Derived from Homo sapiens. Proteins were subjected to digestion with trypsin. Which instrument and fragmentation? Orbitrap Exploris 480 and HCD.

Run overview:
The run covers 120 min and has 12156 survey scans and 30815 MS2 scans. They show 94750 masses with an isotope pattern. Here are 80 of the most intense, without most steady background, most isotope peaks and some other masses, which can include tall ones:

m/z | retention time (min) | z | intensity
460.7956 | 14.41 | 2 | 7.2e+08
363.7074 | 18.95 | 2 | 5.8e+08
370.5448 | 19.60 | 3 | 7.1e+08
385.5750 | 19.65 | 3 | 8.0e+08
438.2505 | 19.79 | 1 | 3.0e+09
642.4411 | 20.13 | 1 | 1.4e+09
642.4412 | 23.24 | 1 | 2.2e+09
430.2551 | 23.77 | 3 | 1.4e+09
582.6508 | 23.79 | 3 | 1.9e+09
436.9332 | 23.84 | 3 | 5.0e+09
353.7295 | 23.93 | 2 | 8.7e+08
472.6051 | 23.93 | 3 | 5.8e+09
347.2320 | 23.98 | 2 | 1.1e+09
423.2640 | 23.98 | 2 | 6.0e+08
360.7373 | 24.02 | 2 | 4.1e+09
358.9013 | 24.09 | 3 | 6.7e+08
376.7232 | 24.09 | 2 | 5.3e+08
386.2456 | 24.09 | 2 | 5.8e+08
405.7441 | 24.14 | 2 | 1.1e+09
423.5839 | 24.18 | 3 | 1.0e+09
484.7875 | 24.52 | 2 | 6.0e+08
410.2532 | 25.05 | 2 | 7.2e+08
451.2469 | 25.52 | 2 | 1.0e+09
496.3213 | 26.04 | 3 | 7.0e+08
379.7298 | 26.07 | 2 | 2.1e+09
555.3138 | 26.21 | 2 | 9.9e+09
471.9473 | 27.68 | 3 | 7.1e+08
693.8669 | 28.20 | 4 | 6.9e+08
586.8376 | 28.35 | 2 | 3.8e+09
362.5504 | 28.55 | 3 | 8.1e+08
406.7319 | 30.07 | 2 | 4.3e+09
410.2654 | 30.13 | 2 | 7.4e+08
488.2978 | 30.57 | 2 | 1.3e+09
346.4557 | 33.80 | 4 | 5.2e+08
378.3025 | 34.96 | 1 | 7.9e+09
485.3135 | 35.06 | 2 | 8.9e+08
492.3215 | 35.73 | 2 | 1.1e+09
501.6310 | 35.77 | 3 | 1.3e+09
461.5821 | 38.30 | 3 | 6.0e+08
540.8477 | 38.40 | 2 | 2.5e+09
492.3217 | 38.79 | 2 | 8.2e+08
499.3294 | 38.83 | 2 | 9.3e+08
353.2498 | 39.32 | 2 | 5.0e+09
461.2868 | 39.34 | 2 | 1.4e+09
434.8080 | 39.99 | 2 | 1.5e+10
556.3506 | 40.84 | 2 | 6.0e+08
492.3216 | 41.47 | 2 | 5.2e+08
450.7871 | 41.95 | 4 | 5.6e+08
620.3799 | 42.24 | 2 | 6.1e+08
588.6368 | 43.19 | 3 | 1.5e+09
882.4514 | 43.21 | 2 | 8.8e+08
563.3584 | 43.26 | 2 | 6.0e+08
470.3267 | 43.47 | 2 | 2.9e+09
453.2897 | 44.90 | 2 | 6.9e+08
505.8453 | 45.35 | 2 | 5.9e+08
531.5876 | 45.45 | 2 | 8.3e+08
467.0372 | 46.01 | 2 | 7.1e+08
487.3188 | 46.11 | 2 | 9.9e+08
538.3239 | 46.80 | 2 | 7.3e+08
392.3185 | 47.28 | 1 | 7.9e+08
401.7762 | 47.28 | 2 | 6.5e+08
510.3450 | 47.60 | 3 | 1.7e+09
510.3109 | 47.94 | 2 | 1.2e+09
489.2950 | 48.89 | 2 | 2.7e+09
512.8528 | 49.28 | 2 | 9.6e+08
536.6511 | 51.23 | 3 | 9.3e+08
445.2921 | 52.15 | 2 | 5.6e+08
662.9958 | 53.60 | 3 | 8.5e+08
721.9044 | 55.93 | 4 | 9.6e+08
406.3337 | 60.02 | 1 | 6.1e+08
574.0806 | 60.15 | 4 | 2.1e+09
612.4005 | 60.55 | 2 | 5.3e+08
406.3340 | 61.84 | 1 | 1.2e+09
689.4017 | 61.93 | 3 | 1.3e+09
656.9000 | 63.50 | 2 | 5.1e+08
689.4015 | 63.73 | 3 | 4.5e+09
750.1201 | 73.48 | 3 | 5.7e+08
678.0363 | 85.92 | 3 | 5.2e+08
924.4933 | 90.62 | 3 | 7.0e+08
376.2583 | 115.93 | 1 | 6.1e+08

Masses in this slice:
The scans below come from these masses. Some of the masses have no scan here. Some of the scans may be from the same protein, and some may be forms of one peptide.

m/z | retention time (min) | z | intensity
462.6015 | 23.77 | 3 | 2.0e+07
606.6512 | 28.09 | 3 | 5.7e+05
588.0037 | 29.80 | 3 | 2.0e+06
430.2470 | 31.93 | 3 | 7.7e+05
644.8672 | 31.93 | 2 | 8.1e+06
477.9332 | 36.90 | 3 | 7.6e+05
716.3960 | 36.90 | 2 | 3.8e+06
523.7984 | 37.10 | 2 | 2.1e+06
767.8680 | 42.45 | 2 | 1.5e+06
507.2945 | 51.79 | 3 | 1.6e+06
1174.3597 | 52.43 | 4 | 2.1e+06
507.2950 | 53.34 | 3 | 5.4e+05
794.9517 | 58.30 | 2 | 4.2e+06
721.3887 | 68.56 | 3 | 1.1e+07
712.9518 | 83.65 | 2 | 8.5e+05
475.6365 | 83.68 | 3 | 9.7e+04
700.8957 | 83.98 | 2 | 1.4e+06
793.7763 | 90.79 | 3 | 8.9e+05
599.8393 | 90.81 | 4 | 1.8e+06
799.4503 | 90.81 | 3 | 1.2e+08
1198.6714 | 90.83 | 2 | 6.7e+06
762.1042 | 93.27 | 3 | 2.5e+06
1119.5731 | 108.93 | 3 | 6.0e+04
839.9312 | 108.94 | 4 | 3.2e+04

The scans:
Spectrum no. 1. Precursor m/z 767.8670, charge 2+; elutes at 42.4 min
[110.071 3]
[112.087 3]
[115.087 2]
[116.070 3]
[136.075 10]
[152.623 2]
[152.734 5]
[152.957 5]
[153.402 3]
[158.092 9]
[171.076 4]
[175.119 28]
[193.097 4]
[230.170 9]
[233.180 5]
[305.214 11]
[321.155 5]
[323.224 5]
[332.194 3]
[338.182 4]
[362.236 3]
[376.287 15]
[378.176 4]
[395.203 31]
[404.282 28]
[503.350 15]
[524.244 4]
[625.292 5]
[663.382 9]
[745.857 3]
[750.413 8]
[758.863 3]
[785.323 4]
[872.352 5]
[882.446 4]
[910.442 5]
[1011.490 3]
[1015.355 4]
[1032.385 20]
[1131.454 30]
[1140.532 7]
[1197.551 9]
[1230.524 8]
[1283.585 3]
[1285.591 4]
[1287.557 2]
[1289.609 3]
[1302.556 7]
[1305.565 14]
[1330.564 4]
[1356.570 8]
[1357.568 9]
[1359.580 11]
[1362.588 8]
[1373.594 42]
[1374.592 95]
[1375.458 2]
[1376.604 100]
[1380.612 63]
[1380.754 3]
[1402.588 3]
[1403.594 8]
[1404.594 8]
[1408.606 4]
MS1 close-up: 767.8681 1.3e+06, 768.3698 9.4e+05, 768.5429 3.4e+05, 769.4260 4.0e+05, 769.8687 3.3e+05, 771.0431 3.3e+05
Top hit: [TMTpro]-VVC[Carbamidomethyl]SC[Carbamidomethyl]TEGYR (secure, 99%)
Protein: Coagulation factor IX (F9, P00740)
Annotation: immonium R-17 = 112.087; immonium Y = 136.075; y1-17 = 158.092; y1 = 175.119; intact tag = 305.214; y2-17 = 321.155; y2 = 338.182; a1 = 376.287; y3-17 = 378.176; y3 = 395.203; b1 = 404.282; b2 = 503.350; y4 = 524.244; y5 = 625.292; b3 = 663.382; b4 = 750.413; precursor-18^2 = 758.863; y6 = 785.323; y7 = 872.352; a5 = 882.446; b5 = 910.442; b6 = 1011.490; y8-17 = 1015.355; y8 = 1032.385; y9 = 1131.454; b7 = 1140.532; b8 = 1197.551

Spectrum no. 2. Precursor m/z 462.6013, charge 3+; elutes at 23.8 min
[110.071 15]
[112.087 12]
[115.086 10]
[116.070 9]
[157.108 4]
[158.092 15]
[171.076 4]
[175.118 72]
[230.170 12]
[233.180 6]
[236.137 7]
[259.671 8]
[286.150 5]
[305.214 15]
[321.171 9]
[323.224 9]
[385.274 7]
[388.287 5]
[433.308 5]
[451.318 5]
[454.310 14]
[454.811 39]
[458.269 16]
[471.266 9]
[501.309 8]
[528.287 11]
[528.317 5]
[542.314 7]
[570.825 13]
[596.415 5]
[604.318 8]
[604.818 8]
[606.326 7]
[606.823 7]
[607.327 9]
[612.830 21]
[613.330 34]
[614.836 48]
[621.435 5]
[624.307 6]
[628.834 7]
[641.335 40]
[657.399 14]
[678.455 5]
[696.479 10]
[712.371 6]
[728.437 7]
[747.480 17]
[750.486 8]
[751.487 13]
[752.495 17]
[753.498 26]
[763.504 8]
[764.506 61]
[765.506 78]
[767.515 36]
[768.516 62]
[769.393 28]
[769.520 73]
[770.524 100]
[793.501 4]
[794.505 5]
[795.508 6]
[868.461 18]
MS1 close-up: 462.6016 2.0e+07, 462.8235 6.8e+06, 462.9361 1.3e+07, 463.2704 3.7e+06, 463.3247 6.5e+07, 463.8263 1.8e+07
Top hit: [TMTpro]-GRVGAP[Oxidation]GPAGAR (probable, 90%)
Protein: Collagen alpha-2(I) chain (COL1A2, P08123)
Annotation: immonium R-17 = 112.087; y1-18 = 157.108; y1-17 = 158.092; y1 = 175.118; y5^2 = 236.137; b2^2 = 259.671; y3-17 = 286.150; intact tag = 305.214; y7^2 = 321.171; b7^2 = 458.269; y5 = 471.266; b2-17 = 501.309; y6 = 528.287; b9^2 = 542.314; b10^2 = 570.825; y7-17 = 624.307; y7 = 641.335; b4-17 = 657.399; y8 = 712.371; b5-17 = 728.437; y9 = 769.393; y10 = 868.461

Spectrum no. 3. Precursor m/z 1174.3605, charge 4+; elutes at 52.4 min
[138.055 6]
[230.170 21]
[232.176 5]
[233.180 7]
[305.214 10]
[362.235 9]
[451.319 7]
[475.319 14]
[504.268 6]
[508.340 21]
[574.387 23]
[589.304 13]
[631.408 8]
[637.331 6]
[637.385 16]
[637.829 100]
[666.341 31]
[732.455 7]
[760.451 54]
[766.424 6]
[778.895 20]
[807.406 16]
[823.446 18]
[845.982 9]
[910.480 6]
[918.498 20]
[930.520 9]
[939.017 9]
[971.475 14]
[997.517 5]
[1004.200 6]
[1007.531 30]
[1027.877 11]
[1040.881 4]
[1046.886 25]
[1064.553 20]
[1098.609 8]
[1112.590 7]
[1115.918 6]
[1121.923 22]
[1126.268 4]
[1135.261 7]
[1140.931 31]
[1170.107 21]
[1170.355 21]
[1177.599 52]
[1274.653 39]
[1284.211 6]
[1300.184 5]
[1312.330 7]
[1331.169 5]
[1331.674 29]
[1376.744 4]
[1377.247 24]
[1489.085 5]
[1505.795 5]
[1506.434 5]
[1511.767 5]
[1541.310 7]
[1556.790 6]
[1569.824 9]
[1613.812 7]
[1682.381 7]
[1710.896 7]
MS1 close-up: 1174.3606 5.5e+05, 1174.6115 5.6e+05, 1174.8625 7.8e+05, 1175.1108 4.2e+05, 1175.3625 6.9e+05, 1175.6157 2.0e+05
Top hit: [TMTpro]-GLVGEP[Oxidation]GP[Oxidation]AGSK[TMTpro]GESGNK[TMTpro]GEP[Oxidation]GSAGPQGPP[Oxidation]GPSGEEGK[TMTpro] (favoured, 70%)
Protein: Collagen alpha-2(I) chain (COL1A2, P08123), if the peptide is right
Annotation: intact tag = 305.214; b1 = 362.235; y1 = 451.319; b2 = 475.319; y7^2 = 504.268; y2 = 508.340; b3 = 574.387; y9^2 = 589.304; b4 = 631.408; y3 = 637.385; y10^2 = 637.829; y11^2 = 666.341; a5 = 732.455; b5 = 760.451; y4 = 766.424; y13^2 = 778.895; y14^2 = 807.406; y5 = 823.446; b12^2 = 845.982; y6 = 910.480; b20^3 = 918.498; b7 = 930.520; b14^2 = 939.017; y18^2 = 971.475; b23^3 = 1004.200; y7 = 1007.531; b24^3 = 1027.877; b25^3 = 1046.886; y8 = 1064.553; b27^3 = 1121.923; b28^3 = 1140.931; precursor-17^4 = 1170.107; precursor-17^4 M+1 = 1170.355; y9 = 1177.599; y10 = 1274.653; b18^2 = 1284.211; y33^3 = 1312.330; y11 = 1331.674; b20^2 = 1377.247; b23^2 = 1505.795; b24^2 = 1541.310; y13 = 1556.790; b25^2 = 1569.824; y14 = 1613.812; b27^2 = 1682.381; b28^2 = 1710.896

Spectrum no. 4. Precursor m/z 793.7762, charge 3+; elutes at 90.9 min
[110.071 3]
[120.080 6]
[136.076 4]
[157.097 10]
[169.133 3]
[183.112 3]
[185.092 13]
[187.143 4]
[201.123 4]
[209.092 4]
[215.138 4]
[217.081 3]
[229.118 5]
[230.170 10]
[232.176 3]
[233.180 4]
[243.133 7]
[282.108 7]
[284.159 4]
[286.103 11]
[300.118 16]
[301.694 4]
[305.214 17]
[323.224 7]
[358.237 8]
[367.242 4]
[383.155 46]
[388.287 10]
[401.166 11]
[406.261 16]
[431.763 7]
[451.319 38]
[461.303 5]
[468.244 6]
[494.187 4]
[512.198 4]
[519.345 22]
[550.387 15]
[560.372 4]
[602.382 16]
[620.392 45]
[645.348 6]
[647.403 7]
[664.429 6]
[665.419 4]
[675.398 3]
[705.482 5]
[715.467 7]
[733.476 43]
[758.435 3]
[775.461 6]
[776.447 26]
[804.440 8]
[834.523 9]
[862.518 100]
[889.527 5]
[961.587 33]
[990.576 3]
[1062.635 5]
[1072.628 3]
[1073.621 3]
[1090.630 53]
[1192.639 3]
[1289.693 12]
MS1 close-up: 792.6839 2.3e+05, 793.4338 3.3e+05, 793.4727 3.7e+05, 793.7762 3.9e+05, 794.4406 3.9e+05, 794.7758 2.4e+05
Top hit: [TMTpro]-TITLEVEPSDTIEN[Ammonia-loss]VK[TMTpro] (uncertain, 55%)
Protein: Ubiquitin-ribosomal protein eL40 fusion protein (UBA52, P62987) (or a close relative), if the peptide is right
Annotation: internal PS-28 = 157.097; internal PS = 185.092; internal IT-28 = 187.143; internal EV-28 = 201.123; internal IT = 215.138; internal DT = 217.081; internal EV = 229.118; internal LE = 243.133; internal PSD-18 = 282.108; internal PSD = 300.118; intact tag = 305.214; internal PSDT = 401.166; b1 = 406.261; y1 = 451.319; b2 = 519.345; y2 = 550.387; b3-18 = 602.382; b3 = 620.392; y9^2 = 645.348; y3 = 647.403; a4 = 705.482; b4-18 = 715.467; b4 = 733.476; y4-18 = 758.435; y4 = 776.447; a5 = 834.523; b5 = 862.518; y5 = 889.527; b6 = 961.587; y6 = 990.576; a7 = 1062.635; b7-18 = 1072.628; b7 = 1090.630; y8 = 1192.639; y9 = 1289.693

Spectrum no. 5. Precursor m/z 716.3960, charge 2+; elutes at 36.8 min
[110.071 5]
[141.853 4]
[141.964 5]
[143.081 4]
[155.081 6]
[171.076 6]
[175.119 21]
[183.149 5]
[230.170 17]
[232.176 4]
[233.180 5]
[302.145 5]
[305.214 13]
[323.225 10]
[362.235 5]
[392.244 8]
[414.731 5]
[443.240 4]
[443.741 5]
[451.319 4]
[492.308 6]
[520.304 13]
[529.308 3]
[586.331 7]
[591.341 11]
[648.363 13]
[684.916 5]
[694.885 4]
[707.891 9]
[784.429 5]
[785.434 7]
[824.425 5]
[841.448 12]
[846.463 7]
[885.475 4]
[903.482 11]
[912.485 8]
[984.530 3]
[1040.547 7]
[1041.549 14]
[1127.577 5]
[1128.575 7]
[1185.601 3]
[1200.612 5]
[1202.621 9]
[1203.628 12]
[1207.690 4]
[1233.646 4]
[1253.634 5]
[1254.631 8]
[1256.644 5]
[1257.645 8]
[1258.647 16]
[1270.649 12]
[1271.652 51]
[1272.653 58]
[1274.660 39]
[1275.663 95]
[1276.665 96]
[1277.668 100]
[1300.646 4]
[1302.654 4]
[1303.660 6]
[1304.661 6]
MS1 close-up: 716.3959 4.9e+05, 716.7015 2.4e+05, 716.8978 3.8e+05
Top hit: [TMTpro]-SGAAGPTGPIGSR (secure, 99%)
Protein: Collagen alpha-2(I) chain (COL1A2, P08123)
Annotation: y1 = 175.119; y3-17 = 302.145; intact tag = 305.214; b1 = 392.244; a3 = 492.308; b3 = 520.304; y5 = 529.308; y6 = 586.331; b4 = 591.341; b5 = 648.363; y8 = 784.429; y9-17 = 824.425; y9 = 841.448; b7 = 846.463; b8-18 = 885.475; b8 = 903.482; y10 = 912.485; y12 = 1040.547

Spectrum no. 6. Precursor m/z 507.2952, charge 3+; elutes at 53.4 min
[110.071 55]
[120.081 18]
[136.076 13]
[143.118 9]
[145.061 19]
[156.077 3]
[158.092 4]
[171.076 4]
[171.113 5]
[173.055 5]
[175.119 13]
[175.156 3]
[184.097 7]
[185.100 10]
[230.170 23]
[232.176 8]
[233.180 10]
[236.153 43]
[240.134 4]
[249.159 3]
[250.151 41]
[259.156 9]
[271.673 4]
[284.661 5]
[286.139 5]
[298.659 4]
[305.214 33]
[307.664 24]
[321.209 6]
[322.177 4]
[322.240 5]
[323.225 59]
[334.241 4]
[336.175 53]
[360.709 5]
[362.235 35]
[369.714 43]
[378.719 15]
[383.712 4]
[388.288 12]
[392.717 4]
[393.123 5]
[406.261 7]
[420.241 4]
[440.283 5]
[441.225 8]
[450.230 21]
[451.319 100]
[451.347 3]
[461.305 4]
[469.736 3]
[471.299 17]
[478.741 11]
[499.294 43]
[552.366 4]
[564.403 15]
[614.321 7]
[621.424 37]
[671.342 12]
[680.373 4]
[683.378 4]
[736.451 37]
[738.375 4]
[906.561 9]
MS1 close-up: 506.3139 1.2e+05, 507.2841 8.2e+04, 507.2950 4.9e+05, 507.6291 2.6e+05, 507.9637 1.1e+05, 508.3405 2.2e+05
Top hit: [TMTpro]-GHN[Deamidated]GLDGLK[TMTpro] (secure, 99%)
Protein: Collagen alpha-2(I) chain (COL1A2, P08123)
Annotation: immonium H = 110.071; internal GL-28 = 143.118; internal N[Deamidated]G-28 = 145.061; internal GL = 171.113; internal N[Deamidated]G = 173.055; b2^2 = 250.151; internal N[Deamidated]GL = 286.139; b3-18^2 = 298.659; intact tag = 305.214; b3^2 = 307.664; a1 = 334.241; b4^2 = 336.175; b1 = 362.235; b5-18^2 = 383.712; b5^2 = 392.717; b6-18^2 = 441.225; b6^2 = 450.230; y1 = 451.319; b7-18^2 = 469.736; a2 = 471.299; b7^2 = 478.741; b2 = 499.294; y2 = 564.403; b3 = 614.321; y3 = 621.424; b4 = 671.342; y4 = 736.451; y6 = 906.561

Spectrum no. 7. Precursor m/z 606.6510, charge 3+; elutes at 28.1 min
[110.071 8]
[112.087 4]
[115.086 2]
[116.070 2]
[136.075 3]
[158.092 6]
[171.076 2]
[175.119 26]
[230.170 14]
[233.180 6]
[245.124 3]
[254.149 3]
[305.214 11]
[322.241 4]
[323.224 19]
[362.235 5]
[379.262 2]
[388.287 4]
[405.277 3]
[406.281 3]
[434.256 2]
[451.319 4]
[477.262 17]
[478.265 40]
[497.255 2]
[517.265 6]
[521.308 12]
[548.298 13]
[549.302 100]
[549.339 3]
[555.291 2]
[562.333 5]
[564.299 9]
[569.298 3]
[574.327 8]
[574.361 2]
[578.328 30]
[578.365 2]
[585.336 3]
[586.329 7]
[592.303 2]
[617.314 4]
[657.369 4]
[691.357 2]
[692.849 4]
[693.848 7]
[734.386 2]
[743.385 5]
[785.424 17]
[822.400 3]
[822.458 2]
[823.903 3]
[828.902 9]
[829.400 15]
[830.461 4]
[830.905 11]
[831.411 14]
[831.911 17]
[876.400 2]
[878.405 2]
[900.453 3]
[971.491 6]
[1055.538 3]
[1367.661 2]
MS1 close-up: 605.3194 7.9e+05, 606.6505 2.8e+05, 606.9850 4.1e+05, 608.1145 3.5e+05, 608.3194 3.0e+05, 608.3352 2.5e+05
Top hit: [TMTpro]-EAADRADGAAPGVASR (secure, 99%)
Protein: EH domain-binding protein 1-like protein 1 (EHBP1L1, Q8N3D4)
Annotation: immonium R-17 = 112.087; y1-17 = 158.092; y1 = 175.119; y2-17 = 245.124; internal PGV = 254.149; intact tag = 305.214; b1 = 434.256; b7^2 = 517.265; y12-18^2 = 555.291; y12^2 = 564.299; y6-17 = 569.298; y6 = 586.329; y7 = 657.369; b4 = 691.357; y15^2 = 692.849; b12^2 = 693.848; b13^2 = 743.385; y9 = 785.424; y10 = 900.453; y11 = 971.491; y15-17 = 1367.661

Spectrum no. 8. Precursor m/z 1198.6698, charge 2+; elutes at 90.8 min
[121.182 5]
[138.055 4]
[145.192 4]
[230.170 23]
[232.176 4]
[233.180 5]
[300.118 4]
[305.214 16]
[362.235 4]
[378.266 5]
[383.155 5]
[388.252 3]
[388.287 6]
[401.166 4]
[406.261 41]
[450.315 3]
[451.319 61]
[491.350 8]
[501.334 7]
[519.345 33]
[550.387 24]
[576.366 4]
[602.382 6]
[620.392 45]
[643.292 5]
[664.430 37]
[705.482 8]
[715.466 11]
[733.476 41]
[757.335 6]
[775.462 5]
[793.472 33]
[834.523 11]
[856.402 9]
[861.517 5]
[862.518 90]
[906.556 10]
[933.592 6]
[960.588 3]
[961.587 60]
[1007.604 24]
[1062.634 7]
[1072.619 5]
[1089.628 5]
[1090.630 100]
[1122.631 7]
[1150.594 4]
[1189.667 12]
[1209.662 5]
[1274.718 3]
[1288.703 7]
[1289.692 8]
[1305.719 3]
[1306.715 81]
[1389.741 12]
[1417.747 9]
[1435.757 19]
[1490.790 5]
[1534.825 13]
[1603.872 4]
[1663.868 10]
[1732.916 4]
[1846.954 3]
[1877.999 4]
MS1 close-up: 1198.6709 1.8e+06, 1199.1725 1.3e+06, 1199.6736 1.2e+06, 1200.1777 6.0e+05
Top hit: [TMTpro]-TITLEVEPSDTIENVK[TMTpro] (secure, 99%)
Protein: Ubiquitin-ribosomal protein eL40 fusion protein (UBA52, P62987) (or a close relative)
Annotation: internal PSD = 300.118; intact tag = 305.214; a1 = 378.266; internal PSDT = 401.166; b1 = 406.261; y1 = 451.319; a2 = 491.350; b2-18 = 501.334; b2 = 519.345; y2 = 550.387; b3-18 = 602.382; b3 = 620.392; internal PSDTIE = 643.292; y3 = 664.430; a4 = 705.482; b4-18 = 715.466; b4 = 733.476; y4-18 = 775.462; y4 = 793.472; a5 = 834.523; b5 = 862.518; y5 = 906.556; a6 = 933.592; b6 = 961.587; y6 = 1007.604; a7 = 1062.634; b7-18 = 1072.619; b7 = 1090.630; y7 = 1122.631; precursor-18^2 = 1189.667; y8 = 1209.662; b9 = 1274.718; y9-18 = 1288.703; y9-17 = 1289.692; y9 = 1306.715; b10 = 1389.741; y10-18 = 1417.747; y10 = 1435.757; b11 = 1490.790; y11 = 1534.825; b12 = 1603.872; y12 = 1663.868; b13 = 1732.916; b14 = 1846.954; y14 = 1877.999

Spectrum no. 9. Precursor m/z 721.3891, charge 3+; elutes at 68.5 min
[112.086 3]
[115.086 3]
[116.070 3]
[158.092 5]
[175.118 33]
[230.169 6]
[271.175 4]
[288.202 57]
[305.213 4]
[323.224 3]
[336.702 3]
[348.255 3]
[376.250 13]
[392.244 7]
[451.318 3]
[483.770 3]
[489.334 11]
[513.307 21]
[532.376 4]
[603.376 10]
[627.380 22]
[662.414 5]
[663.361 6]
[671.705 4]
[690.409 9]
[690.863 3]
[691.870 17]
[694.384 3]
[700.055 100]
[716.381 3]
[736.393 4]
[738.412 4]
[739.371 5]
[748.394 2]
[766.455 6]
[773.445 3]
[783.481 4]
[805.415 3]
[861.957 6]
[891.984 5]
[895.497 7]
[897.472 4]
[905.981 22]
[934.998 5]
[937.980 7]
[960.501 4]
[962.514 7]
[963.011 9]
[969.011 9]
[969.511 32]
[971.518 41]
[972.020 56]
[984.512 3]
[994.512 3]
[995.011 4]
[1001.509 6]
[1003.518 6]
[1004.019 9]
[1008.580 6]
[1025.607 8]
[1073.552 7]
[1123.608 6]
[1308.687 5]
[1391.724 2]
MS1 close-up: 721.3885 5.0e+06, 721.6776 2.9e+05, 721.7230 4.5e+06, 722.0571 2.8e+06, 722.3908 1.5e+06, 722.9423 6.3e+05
Top hit: [TMTpro]-ALNSM[Oxidation]GQDLERPLELR (secure, 99%)
Protein: Desmoglein-1 (DSG1, Q02413), a common contaminant
Annotation: immonium R-17 = 112.086; y1-17 = 158.092; y1 = 175.118; y2-17 = 271.175; y2 = 288.202; intact tag = 305.213; a1 = 348.255; b1 = 376.250; y6^2 = 392.244; b2 = 489.334; y8^2 = 513.307; b3 = 603.376; y5 = 627.380; a4 = 662.414; y11^2 = 663.361; b4 = 690.409; precursor-64^3 = 700.055; y6-17 = 766.455; b5-64 = 773.445; y6 = 783.481; y7-17 = 895.497; b14^2 = 937.980; y8-17 = 1008.580; y8 = 1025.607; b8-64 = 1073.552; y9-17 = 1123.608; y11-17 = 1308.687

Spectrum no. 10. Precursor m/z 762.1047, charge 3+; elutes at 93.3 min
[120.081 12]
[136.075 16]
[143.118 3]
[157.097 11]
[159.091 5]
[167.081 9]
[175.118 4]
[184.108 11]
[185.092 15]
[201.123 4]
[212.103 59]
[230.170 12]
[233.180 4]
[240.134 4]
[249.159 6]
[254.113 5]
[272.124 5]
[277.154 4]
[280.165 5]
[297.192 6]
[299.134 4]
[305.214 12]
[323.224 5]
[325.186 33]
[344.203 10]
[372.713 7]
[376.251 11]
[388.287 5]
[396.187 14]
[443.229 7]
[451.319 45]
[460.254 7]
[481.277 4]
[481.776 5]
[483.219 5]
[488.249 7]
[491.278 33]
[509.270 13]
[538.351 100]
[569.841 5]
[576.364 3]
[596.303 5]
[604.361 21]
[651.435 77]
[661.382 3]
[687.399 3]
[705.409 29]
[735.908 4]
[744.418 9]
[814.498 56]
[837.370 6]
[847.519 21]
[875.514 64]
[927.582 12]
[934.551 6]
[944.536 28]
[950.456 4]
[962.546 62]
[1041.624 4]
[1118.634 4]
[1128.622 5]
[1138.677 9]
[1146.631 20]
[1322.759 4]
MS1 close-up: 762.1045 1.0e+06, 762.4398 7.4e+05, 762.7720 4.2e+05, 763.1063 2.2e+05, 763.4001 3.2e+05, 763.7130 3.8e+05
Top hit: [TMTpro]-ADLTGISPSPNLYLSK[TMTpro] (secure, 99%)
Protein: Serpin B12 (SERPINB12, Q96P63)
Annotation: immonium Y = 136.075; internal SP-28 = 157.097; internal SP-18 = 167.081; internal PN-28 = 184.108; internal SP = 185.092; internal IS = 201.123; internal PN = 212.103; internal LY-28 = 249.159; internal SPS-18 = 254.113; internal SPS = 272.124; internal LY = 277.154; internal SPN = 299.134; intact tag = 305.214; internal PNL = 325.186; b1 = 376.251; internal PSPN = 396.187; y1 = 451.319; internal PNLY = 488.249; b2 = 491.278; internal PSPNL = 509.270; y2 = 538.351; y7^2 = 569.841; a3 = 576.364; b3 = 604.361; y3 = 651.435; b4-18 = 687.399; b4 = 705.409; b5-18 = 744.418; y4 = 814.498; a6 = 847.519; b6 = 875.514; y5 = 927.582; a7 = 934.551; b7-18 = 944.536; b7 = 962.546; y6 = 1041.624; a9 = 1118.634; b9-18 = 1128.622; y7 = 1138.677; b9 = 1146.631; y9 = 1322.759

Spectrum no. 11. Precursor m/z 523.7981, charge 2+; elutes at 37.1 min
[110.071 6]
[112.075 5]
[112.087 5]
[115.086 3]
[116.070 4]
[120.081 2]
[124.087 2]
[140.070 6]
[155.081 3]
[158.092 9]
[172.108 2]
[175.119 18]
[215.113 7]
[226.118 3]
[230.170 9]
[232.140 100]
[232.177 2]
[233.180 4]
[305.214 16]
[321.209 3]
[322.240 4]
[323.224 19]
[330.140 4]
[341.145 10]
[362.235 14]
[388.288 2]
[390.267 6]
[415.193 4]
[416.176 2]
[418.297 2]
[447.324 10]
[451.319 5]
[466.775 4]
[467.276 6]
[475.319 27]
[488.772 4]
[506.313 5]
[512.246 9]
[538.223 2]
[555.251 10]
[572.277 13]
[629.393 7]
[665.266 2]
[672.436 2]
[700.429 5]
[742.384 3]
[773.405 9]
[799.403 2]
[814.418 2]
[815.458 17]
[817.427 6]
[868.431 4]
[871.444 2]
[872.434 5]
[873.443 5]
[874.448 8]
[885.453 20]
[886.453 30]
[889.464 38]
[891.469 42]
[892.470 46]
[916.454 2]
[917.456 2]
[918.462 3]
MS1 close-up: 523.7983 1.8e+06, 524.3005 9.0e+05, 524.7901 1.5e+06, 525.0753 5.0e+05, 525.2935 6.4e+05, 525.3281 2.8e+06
Top hit: [TMTpro]-GLPGADGR (secure, 98%)
Protein: Collagen alpha-2(I) chain (COL1A2, P08123)
Annotation: immonium R-17 = 112.087; y1-17 = 158.092; y1 = 175.119; y2-17 = 215.113; internal PGA = 226.118; y2 = 232.140; intact tag = 305.214; y3-17 = 330.140; internal PGAD = 341.145; b1 = 362.235; a2 = 447.324; b2 = 475.319; y6-17 = 555.251; y6 = 572.277; b4 = 629.393; a5 = 672.436; b5 = 700.429; b6 = 815.458

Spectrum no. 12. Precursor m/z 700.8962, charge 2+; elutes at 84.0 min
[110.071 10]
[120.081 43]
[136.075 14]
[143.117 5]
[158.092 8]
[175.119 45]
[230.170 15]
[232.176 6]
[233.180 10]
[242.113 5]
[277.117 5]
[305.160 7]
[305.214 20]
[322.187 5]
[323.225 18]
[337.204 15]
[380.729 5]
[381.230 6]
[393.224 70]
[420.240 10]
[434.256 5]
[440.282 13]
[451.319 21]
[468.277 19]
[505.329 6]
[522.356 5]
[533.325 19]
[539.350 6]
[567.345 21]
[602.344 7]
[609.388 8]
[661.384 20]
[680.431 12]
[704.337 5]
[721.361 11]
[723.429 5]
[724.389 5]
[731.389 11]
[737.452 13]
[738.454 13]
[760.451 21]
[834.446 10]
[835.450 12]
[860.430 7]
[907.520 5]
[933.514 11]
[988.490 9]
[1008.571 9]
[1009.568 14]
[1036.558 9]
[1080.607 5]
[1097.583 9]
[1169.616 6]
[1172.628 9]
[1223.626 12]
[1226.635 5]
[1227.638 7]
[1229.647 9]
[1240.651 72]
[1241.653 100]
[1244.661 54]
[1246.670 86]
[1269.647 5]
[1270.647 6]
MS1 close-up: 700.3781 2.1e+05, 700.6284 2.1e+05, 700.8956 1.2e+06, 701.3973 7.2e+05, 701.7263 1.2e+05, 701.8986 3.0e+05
Top hit: [TMTpro]-YVIGVGDAFR (secure, 99%)
Protein: Integrin alpha-M (ITGAM, P11215)
Annotation: immonium F = 120.081; immonium Y = 136.075; y1-17 = 158.092; y1 = 175.119; y2-17 = 305.160; intact tag = 305.214; y2 = 322.187; y3 = 393.224; a1 = 440.282; b1 = 468.277; a2 = 539.350; b2 = 567.345; b3 = 680.431; y7-17 = 704.337; y7 = 721.361; b4 = 737.452; y8 = 834.446; y9 = 933.514; b7 = 1008.571

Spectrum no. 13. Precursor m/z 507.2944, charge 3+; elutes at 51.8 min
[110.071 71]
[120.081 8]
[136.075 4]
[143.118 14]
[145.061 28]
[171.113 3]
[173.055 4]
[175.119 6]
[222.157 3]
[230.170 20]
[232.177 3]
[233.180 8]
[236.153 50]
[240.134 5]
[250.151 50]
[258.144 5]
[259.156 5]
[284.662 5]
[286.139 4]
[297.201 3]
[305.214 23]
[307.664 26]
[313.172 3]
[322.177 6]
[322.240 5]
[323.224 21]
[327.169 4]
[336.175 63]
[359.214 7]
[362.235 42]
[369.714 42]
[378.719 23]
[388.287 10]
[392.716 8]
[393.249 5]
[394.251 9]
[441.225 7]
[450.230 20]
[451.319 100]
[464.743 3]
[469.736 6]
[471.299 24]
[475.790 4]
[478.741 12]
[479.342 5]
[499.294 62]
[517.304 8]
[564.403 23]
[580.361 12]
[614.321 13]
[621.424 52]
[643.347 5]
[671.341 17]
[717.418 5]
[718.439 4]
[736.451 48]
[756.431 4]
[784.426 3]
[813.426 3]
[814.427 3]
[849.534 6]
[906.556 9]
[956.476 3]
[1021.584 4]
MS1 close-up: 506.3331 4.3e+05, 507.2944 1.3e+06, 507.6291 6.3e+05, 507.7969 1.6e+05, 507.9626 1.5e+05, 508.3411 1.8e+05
Same precursor as scan 6, but 2 min earlier. The peaks in common include that scan's b5^2, b6^2, b7^2, y1, y2, y3, y4 and y6.
Top hit: [TMTpro]-GHN[Deamidated]GLDGLK[TMTpro] (secure, 99%)
Protein: Collagen alpha-2(I) chain (COL1A2, P08123)
Annotation: immonium H = 110.071; internal GL-28 = 143.118; internal N[Deamidated]G-28 = 145.061; internal GL = 171.113; internal N[Deamidated]G = 173.055; b2^2 = 250.151; internal N[Deamidated]GL = 286.139; intact tag = 305.214; b3^2 = 307.664; b4-18^2 = 327.169; b4^2 = 336.175; b1 = 362.235; b5^2 = 392.716; b6-18^2 = 441.225; b6^2 = 450.230; y1 = 451.319; b7-18^2 = 469.736; a2 = 471.299; b7^2 = 478.741; b2 = 499.294; y2 = 564.403; b3 = 614.321; y3 = 621.424; a4 = 643.347; b4 = 671.341; y4-18 = 718.439; y4 = 736.451; a5 = 756.431; b5 = 784.426; y5 = 849.534; y6 = 906.556; b7 = 956.476; y7 = 1021.584

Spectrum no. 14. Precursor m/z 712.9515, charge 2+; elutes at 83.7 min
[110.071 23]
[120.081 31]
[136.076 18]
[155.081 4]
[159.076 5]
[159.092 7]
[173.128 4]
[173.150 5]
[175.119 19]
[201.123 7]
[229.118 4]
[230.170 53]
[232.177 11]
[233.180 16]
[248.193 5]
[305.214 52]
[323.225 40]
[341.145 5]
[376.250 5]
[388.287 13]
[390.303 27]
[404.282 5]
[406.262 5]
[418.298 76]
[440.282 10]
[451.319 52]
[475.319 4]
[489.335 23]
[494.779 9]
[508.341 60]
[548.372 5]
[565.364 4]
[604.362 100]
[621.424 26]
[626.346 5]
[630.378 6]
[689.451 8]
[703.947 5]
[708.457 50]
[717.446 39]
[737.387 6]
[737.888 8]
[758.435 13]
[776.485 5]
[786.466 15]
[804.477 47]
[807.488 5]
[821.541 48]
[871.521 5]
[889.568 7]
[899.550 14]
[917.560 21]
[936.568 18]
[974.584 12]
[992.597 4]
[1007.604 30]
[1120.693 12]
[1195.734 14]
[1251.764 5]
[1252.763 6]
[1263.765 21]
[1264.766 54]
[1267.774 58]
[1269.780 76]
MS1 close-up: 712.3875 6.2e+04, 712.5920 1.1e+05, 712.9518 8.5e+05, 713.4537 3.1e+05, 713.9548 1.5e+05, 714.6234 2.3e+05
Top hit: [TMTpro]-LADISLGK[TMTpro] (secure, 99%)
Protein: Desmoglein-1 (DSG1, Q02413), a common contaminant
Annotation: internal IS-28 = 173.128; internal IS = 201.123; internal DI = 229.118; intact tag = 305.214; a1 = 390.303; b1 = 418.298; y1 = 451.319; b2 = 489.335; y2 = 508.341; b3 = 604.362; y3 = 621.424; a4 = 689.451; precursor-18^2 = 703.947; y4 = 708.457; b4 = 717.446; a5 = 776.485; b5-18 = 786.466; b5 = 804.477; y5 = 821.541; a6 = 889.568; b6-18 = 899.550; b6 = 917.560; y6 = 936.568; b7 = 974.584; y7 = 1007.604

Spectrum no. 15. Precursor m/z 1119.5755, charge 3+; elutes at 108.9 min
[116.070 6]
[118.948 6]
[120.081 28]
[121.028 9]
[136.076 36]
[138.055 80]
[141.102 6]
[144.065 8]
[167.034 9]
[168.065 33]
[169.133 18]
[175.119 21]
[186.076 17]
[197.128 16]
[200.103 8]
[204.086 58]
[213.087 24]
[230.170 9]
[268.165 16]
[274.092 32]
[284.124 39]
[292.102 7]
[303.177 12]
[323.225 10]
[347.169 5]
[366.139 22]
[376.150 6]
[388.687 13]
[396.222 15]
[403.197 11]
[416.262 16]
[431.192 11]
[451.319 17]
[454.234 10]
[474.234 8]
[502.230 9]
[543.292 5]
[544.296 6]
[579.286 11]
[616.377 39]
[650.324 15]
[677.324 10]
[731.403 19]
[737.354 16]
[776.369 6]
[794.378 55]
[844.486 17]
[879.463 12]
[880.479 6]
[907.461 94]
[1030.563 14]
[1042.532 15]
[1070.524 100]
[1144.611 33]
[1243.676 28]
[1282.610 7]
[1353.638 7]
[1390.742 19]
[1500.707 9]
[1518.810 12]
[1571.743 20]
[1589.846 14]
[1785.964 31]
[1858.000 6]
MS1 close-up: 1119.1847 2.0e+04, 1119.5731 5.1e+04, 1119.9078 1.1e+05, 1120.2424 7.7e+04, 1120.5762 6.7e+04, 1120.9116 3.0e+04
Top hit: [TMTpro]-GGC[Carbamidomethyl]ASGLYPDAFAPVAQFVNWIDSIIQR (secure, 99%)
Protein: Neutrophil elastase (ELANE, P08246)
Annotation: immonium F = 120.081; immonium Y = 136.076; internal PV-28 = 169.133; y1 = 175.119; internal PV = 197.128; internal AQ = 200.103; internal PD = 213.087; internal APV = 268.165; internal PDA = 284.124; y2 = 303.177; internal AQF = 347.169; internal YPD = 376.150; internal PVAQ = 396.222; y3 = 416.262; internal PDAF = 431.192; internal WIDS = 502.230; internal PVAQF = 543.292; b3 = 579.286; y5 = 616.377; b4 = 650.324; y6 = 731.403; b5 = 737.354; b6-18 = 776.369; b6 = 794.378; y7 = 844.486; a7 = 879.463; b7 = 907.461; y8 = 1030.563; a8 = 1042.532; b8 = 1070.524; y9 = 1144.611; y10 = 1243.676; b10 = 1282.610; b11 = 1353.638; y11 = 1390.742; b12 = 1500.707; y12 = 1518.810; b13 = 1571.743; y13 = 1589.846; y15 = 1785.964

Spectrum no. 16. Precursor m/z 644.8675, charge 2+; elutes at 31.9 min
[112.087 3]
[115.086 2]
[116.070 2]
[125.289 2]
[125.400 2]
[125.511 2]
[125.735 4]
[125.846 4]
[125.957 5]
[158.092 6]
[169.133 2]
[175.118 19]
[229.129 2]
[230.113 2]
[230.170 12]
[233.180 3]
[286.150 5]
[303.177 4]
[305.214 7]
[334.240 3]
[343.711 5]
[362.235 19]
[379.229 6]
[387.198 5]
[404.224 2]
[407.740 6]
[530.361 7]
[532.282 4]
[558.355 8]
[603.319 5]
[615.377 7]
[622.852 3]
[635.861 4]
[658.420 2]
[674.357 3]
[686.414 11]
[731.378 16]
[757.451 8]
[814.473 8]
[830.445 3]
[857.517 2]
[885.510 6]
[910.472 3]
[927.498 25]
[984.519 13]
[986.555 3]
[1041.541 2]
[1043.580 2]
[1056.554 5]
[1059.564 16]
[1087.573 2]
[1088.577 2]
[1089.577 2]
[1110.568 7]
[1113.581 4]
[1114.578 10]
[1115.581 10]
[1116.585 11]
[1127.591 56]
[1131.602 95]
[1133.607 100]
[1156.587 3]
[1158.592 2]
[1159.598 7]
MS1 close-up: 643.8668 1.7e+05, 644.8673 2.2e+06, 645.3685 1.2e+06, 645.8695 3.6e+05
Top hit: [TMTpro]-GPVGAAGATGAR (secure, 99%)
Protein: Collagen alpha-2(I) chain (COL1A2, P08123)
Annotation: immonium R-17 = 112.087; y1-17 = 158.092; y1 = 175.118; y2-17 = 229.129; internal GAT = 230.113; y3-17 = 286.150; y3 = 303.177; intact tag = 305.214; a1 = 334.240; b1 = 362.235; y4-17 = 387.198; y4 = 404.224; a3 = 530.361; y6 = 532.282; b3 = 558.355; y7 = 603.319; b4 = 615.377; precursor-18^2 = 635.861; a5 = 658.420; y8 = 674.357; b5 = 686.414; y9 = 731.378; b6 = 757.451; b7 = 814.473; y10 = 830.445; a8 = 857.517; b8 = 885.510; y11-17 = 910.472; y11 = 927.498; b9 = 986.555; b10 = 1043.580

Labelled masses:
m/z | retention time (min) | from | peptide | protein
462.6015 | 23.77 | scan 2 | [TMTpro]-GRVGAP[Oxidation]GPAGAR | COL1A2
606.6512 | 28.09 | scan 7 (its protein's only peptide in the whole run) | [TMTpro]-EAADRADGAAPGVASR | EHBP1L1 (rests on one peptide)
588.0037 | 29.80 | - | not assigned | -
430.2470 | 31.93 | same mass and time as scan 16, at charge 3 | [TMTpro]-GPVGAAGATGAR | COL1A2
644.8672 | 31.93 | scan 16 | [TMTpro]-GPVGAAGATGAR | COL1A2
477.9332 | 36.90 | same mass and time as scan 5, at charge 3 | [TMTpro]-SGAAGPTGPIGSR | COL1A2
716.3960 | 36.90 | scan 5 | [TMTpro]-SGAAGPTGPIGSR | COL1A2
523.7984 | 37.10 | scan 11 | [TMTpro]-GLPGADGR | COL1A2
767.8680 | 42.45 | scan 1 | [TMTpro]-VVC[Carbamidomethyl]SC[Carbamidomethyl]TEGYR | F9
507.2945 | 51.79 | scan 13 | [TMTpro]-GHN[Deamidated]GLDGLK[TMTpro] | COL1A2
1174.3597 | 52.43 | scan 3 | [TMTpro]-GLVGEP[Oxidation]GP[Oxidation]AGSK[TMTpro]GESGNK[TMTpro]GEP[Oxidation]GSAGPQGPP[Oxidation]GPSGEEGK[TMTpro] (uncertain) | COL1A2, if the peptide is right
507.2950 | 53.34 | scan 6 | [TMTpro]-GHN[Deamidated]GLDGLK[TMTpro] | COL1A2
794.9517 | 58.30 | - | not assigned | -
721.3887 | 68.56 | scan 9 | [TMTpro]-ALNSM[Oxidation]GQDLERPLELR | DSG1, a contaminant
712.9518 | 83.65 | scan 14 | [TMTpro]-LADISLGK[TMTpro] | DSG1, a contaminant
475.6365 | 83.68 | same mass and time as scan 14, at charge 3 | [TMTpro]-LADISLGK[TMTpro] | DSG1, a contaminant
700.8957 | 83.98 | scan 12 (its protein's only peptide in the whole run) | [TMTpro]-YVIGVGDAFR | ITGAM (rests on one peptide)
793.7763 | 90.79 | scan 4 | [TMTpro]-TITLEVEPSDTIEN[Ammonia-loss]VK[TMTpro] (uncertain) | UBA52 (or a close relative), if the peptide is right
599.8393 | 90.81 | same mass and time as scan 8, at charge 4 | [TMTpro]-TITLEVEPSDTIENVK[TMTpro] | UBA52 (or a close relative)
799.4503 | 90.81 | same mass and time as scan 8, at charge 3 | [TMTpro]-TITLEVEPSDTIENVK[TMTpro] | UBA52 (or a close relative)
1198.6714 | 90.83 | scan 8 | [TMTpro]-TITLEVEPSDTIENVK[TMTpro] | UBA52 (or a close relative)
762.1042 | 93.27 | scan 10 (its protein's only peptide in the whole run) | [TMTpro]-ADLTGISPSPNLYLSK[TMTpro] | SERPINB12 (rests on one peptide)
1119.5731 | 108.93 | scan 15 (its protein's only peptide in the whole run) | [TMTpro]-GGC[Carbamidomethyl]ASGLYPDAFAPVAQFVNWIDSIIQR | ELANE (rests on one peptide)
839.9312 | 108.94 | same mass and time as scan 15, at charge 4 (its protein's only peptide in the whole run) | [TMTpro]-GGC[Carbamidomethyl]ASGLYPDAFAPVAQFVNWIDSIIQR | ELANE (rests on one peptide)

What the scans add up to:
- Scans 2, 5, 6, 11, 13 and 16: 5 peptides of Collagen alpha-2(I) chain (COL1A2, P08123). These scans cover residues 181-189, 223-234, 331-342, 406-413 and 597-609 of its 1366 residues. Scan 3 may belong here too.
- Scans 9 and 14: 2 peptides of Desmoglein-1 (DSG1, Q02413), a common contaminant. These scans cover residues 129-144 and 758-765 of its 1049 residues.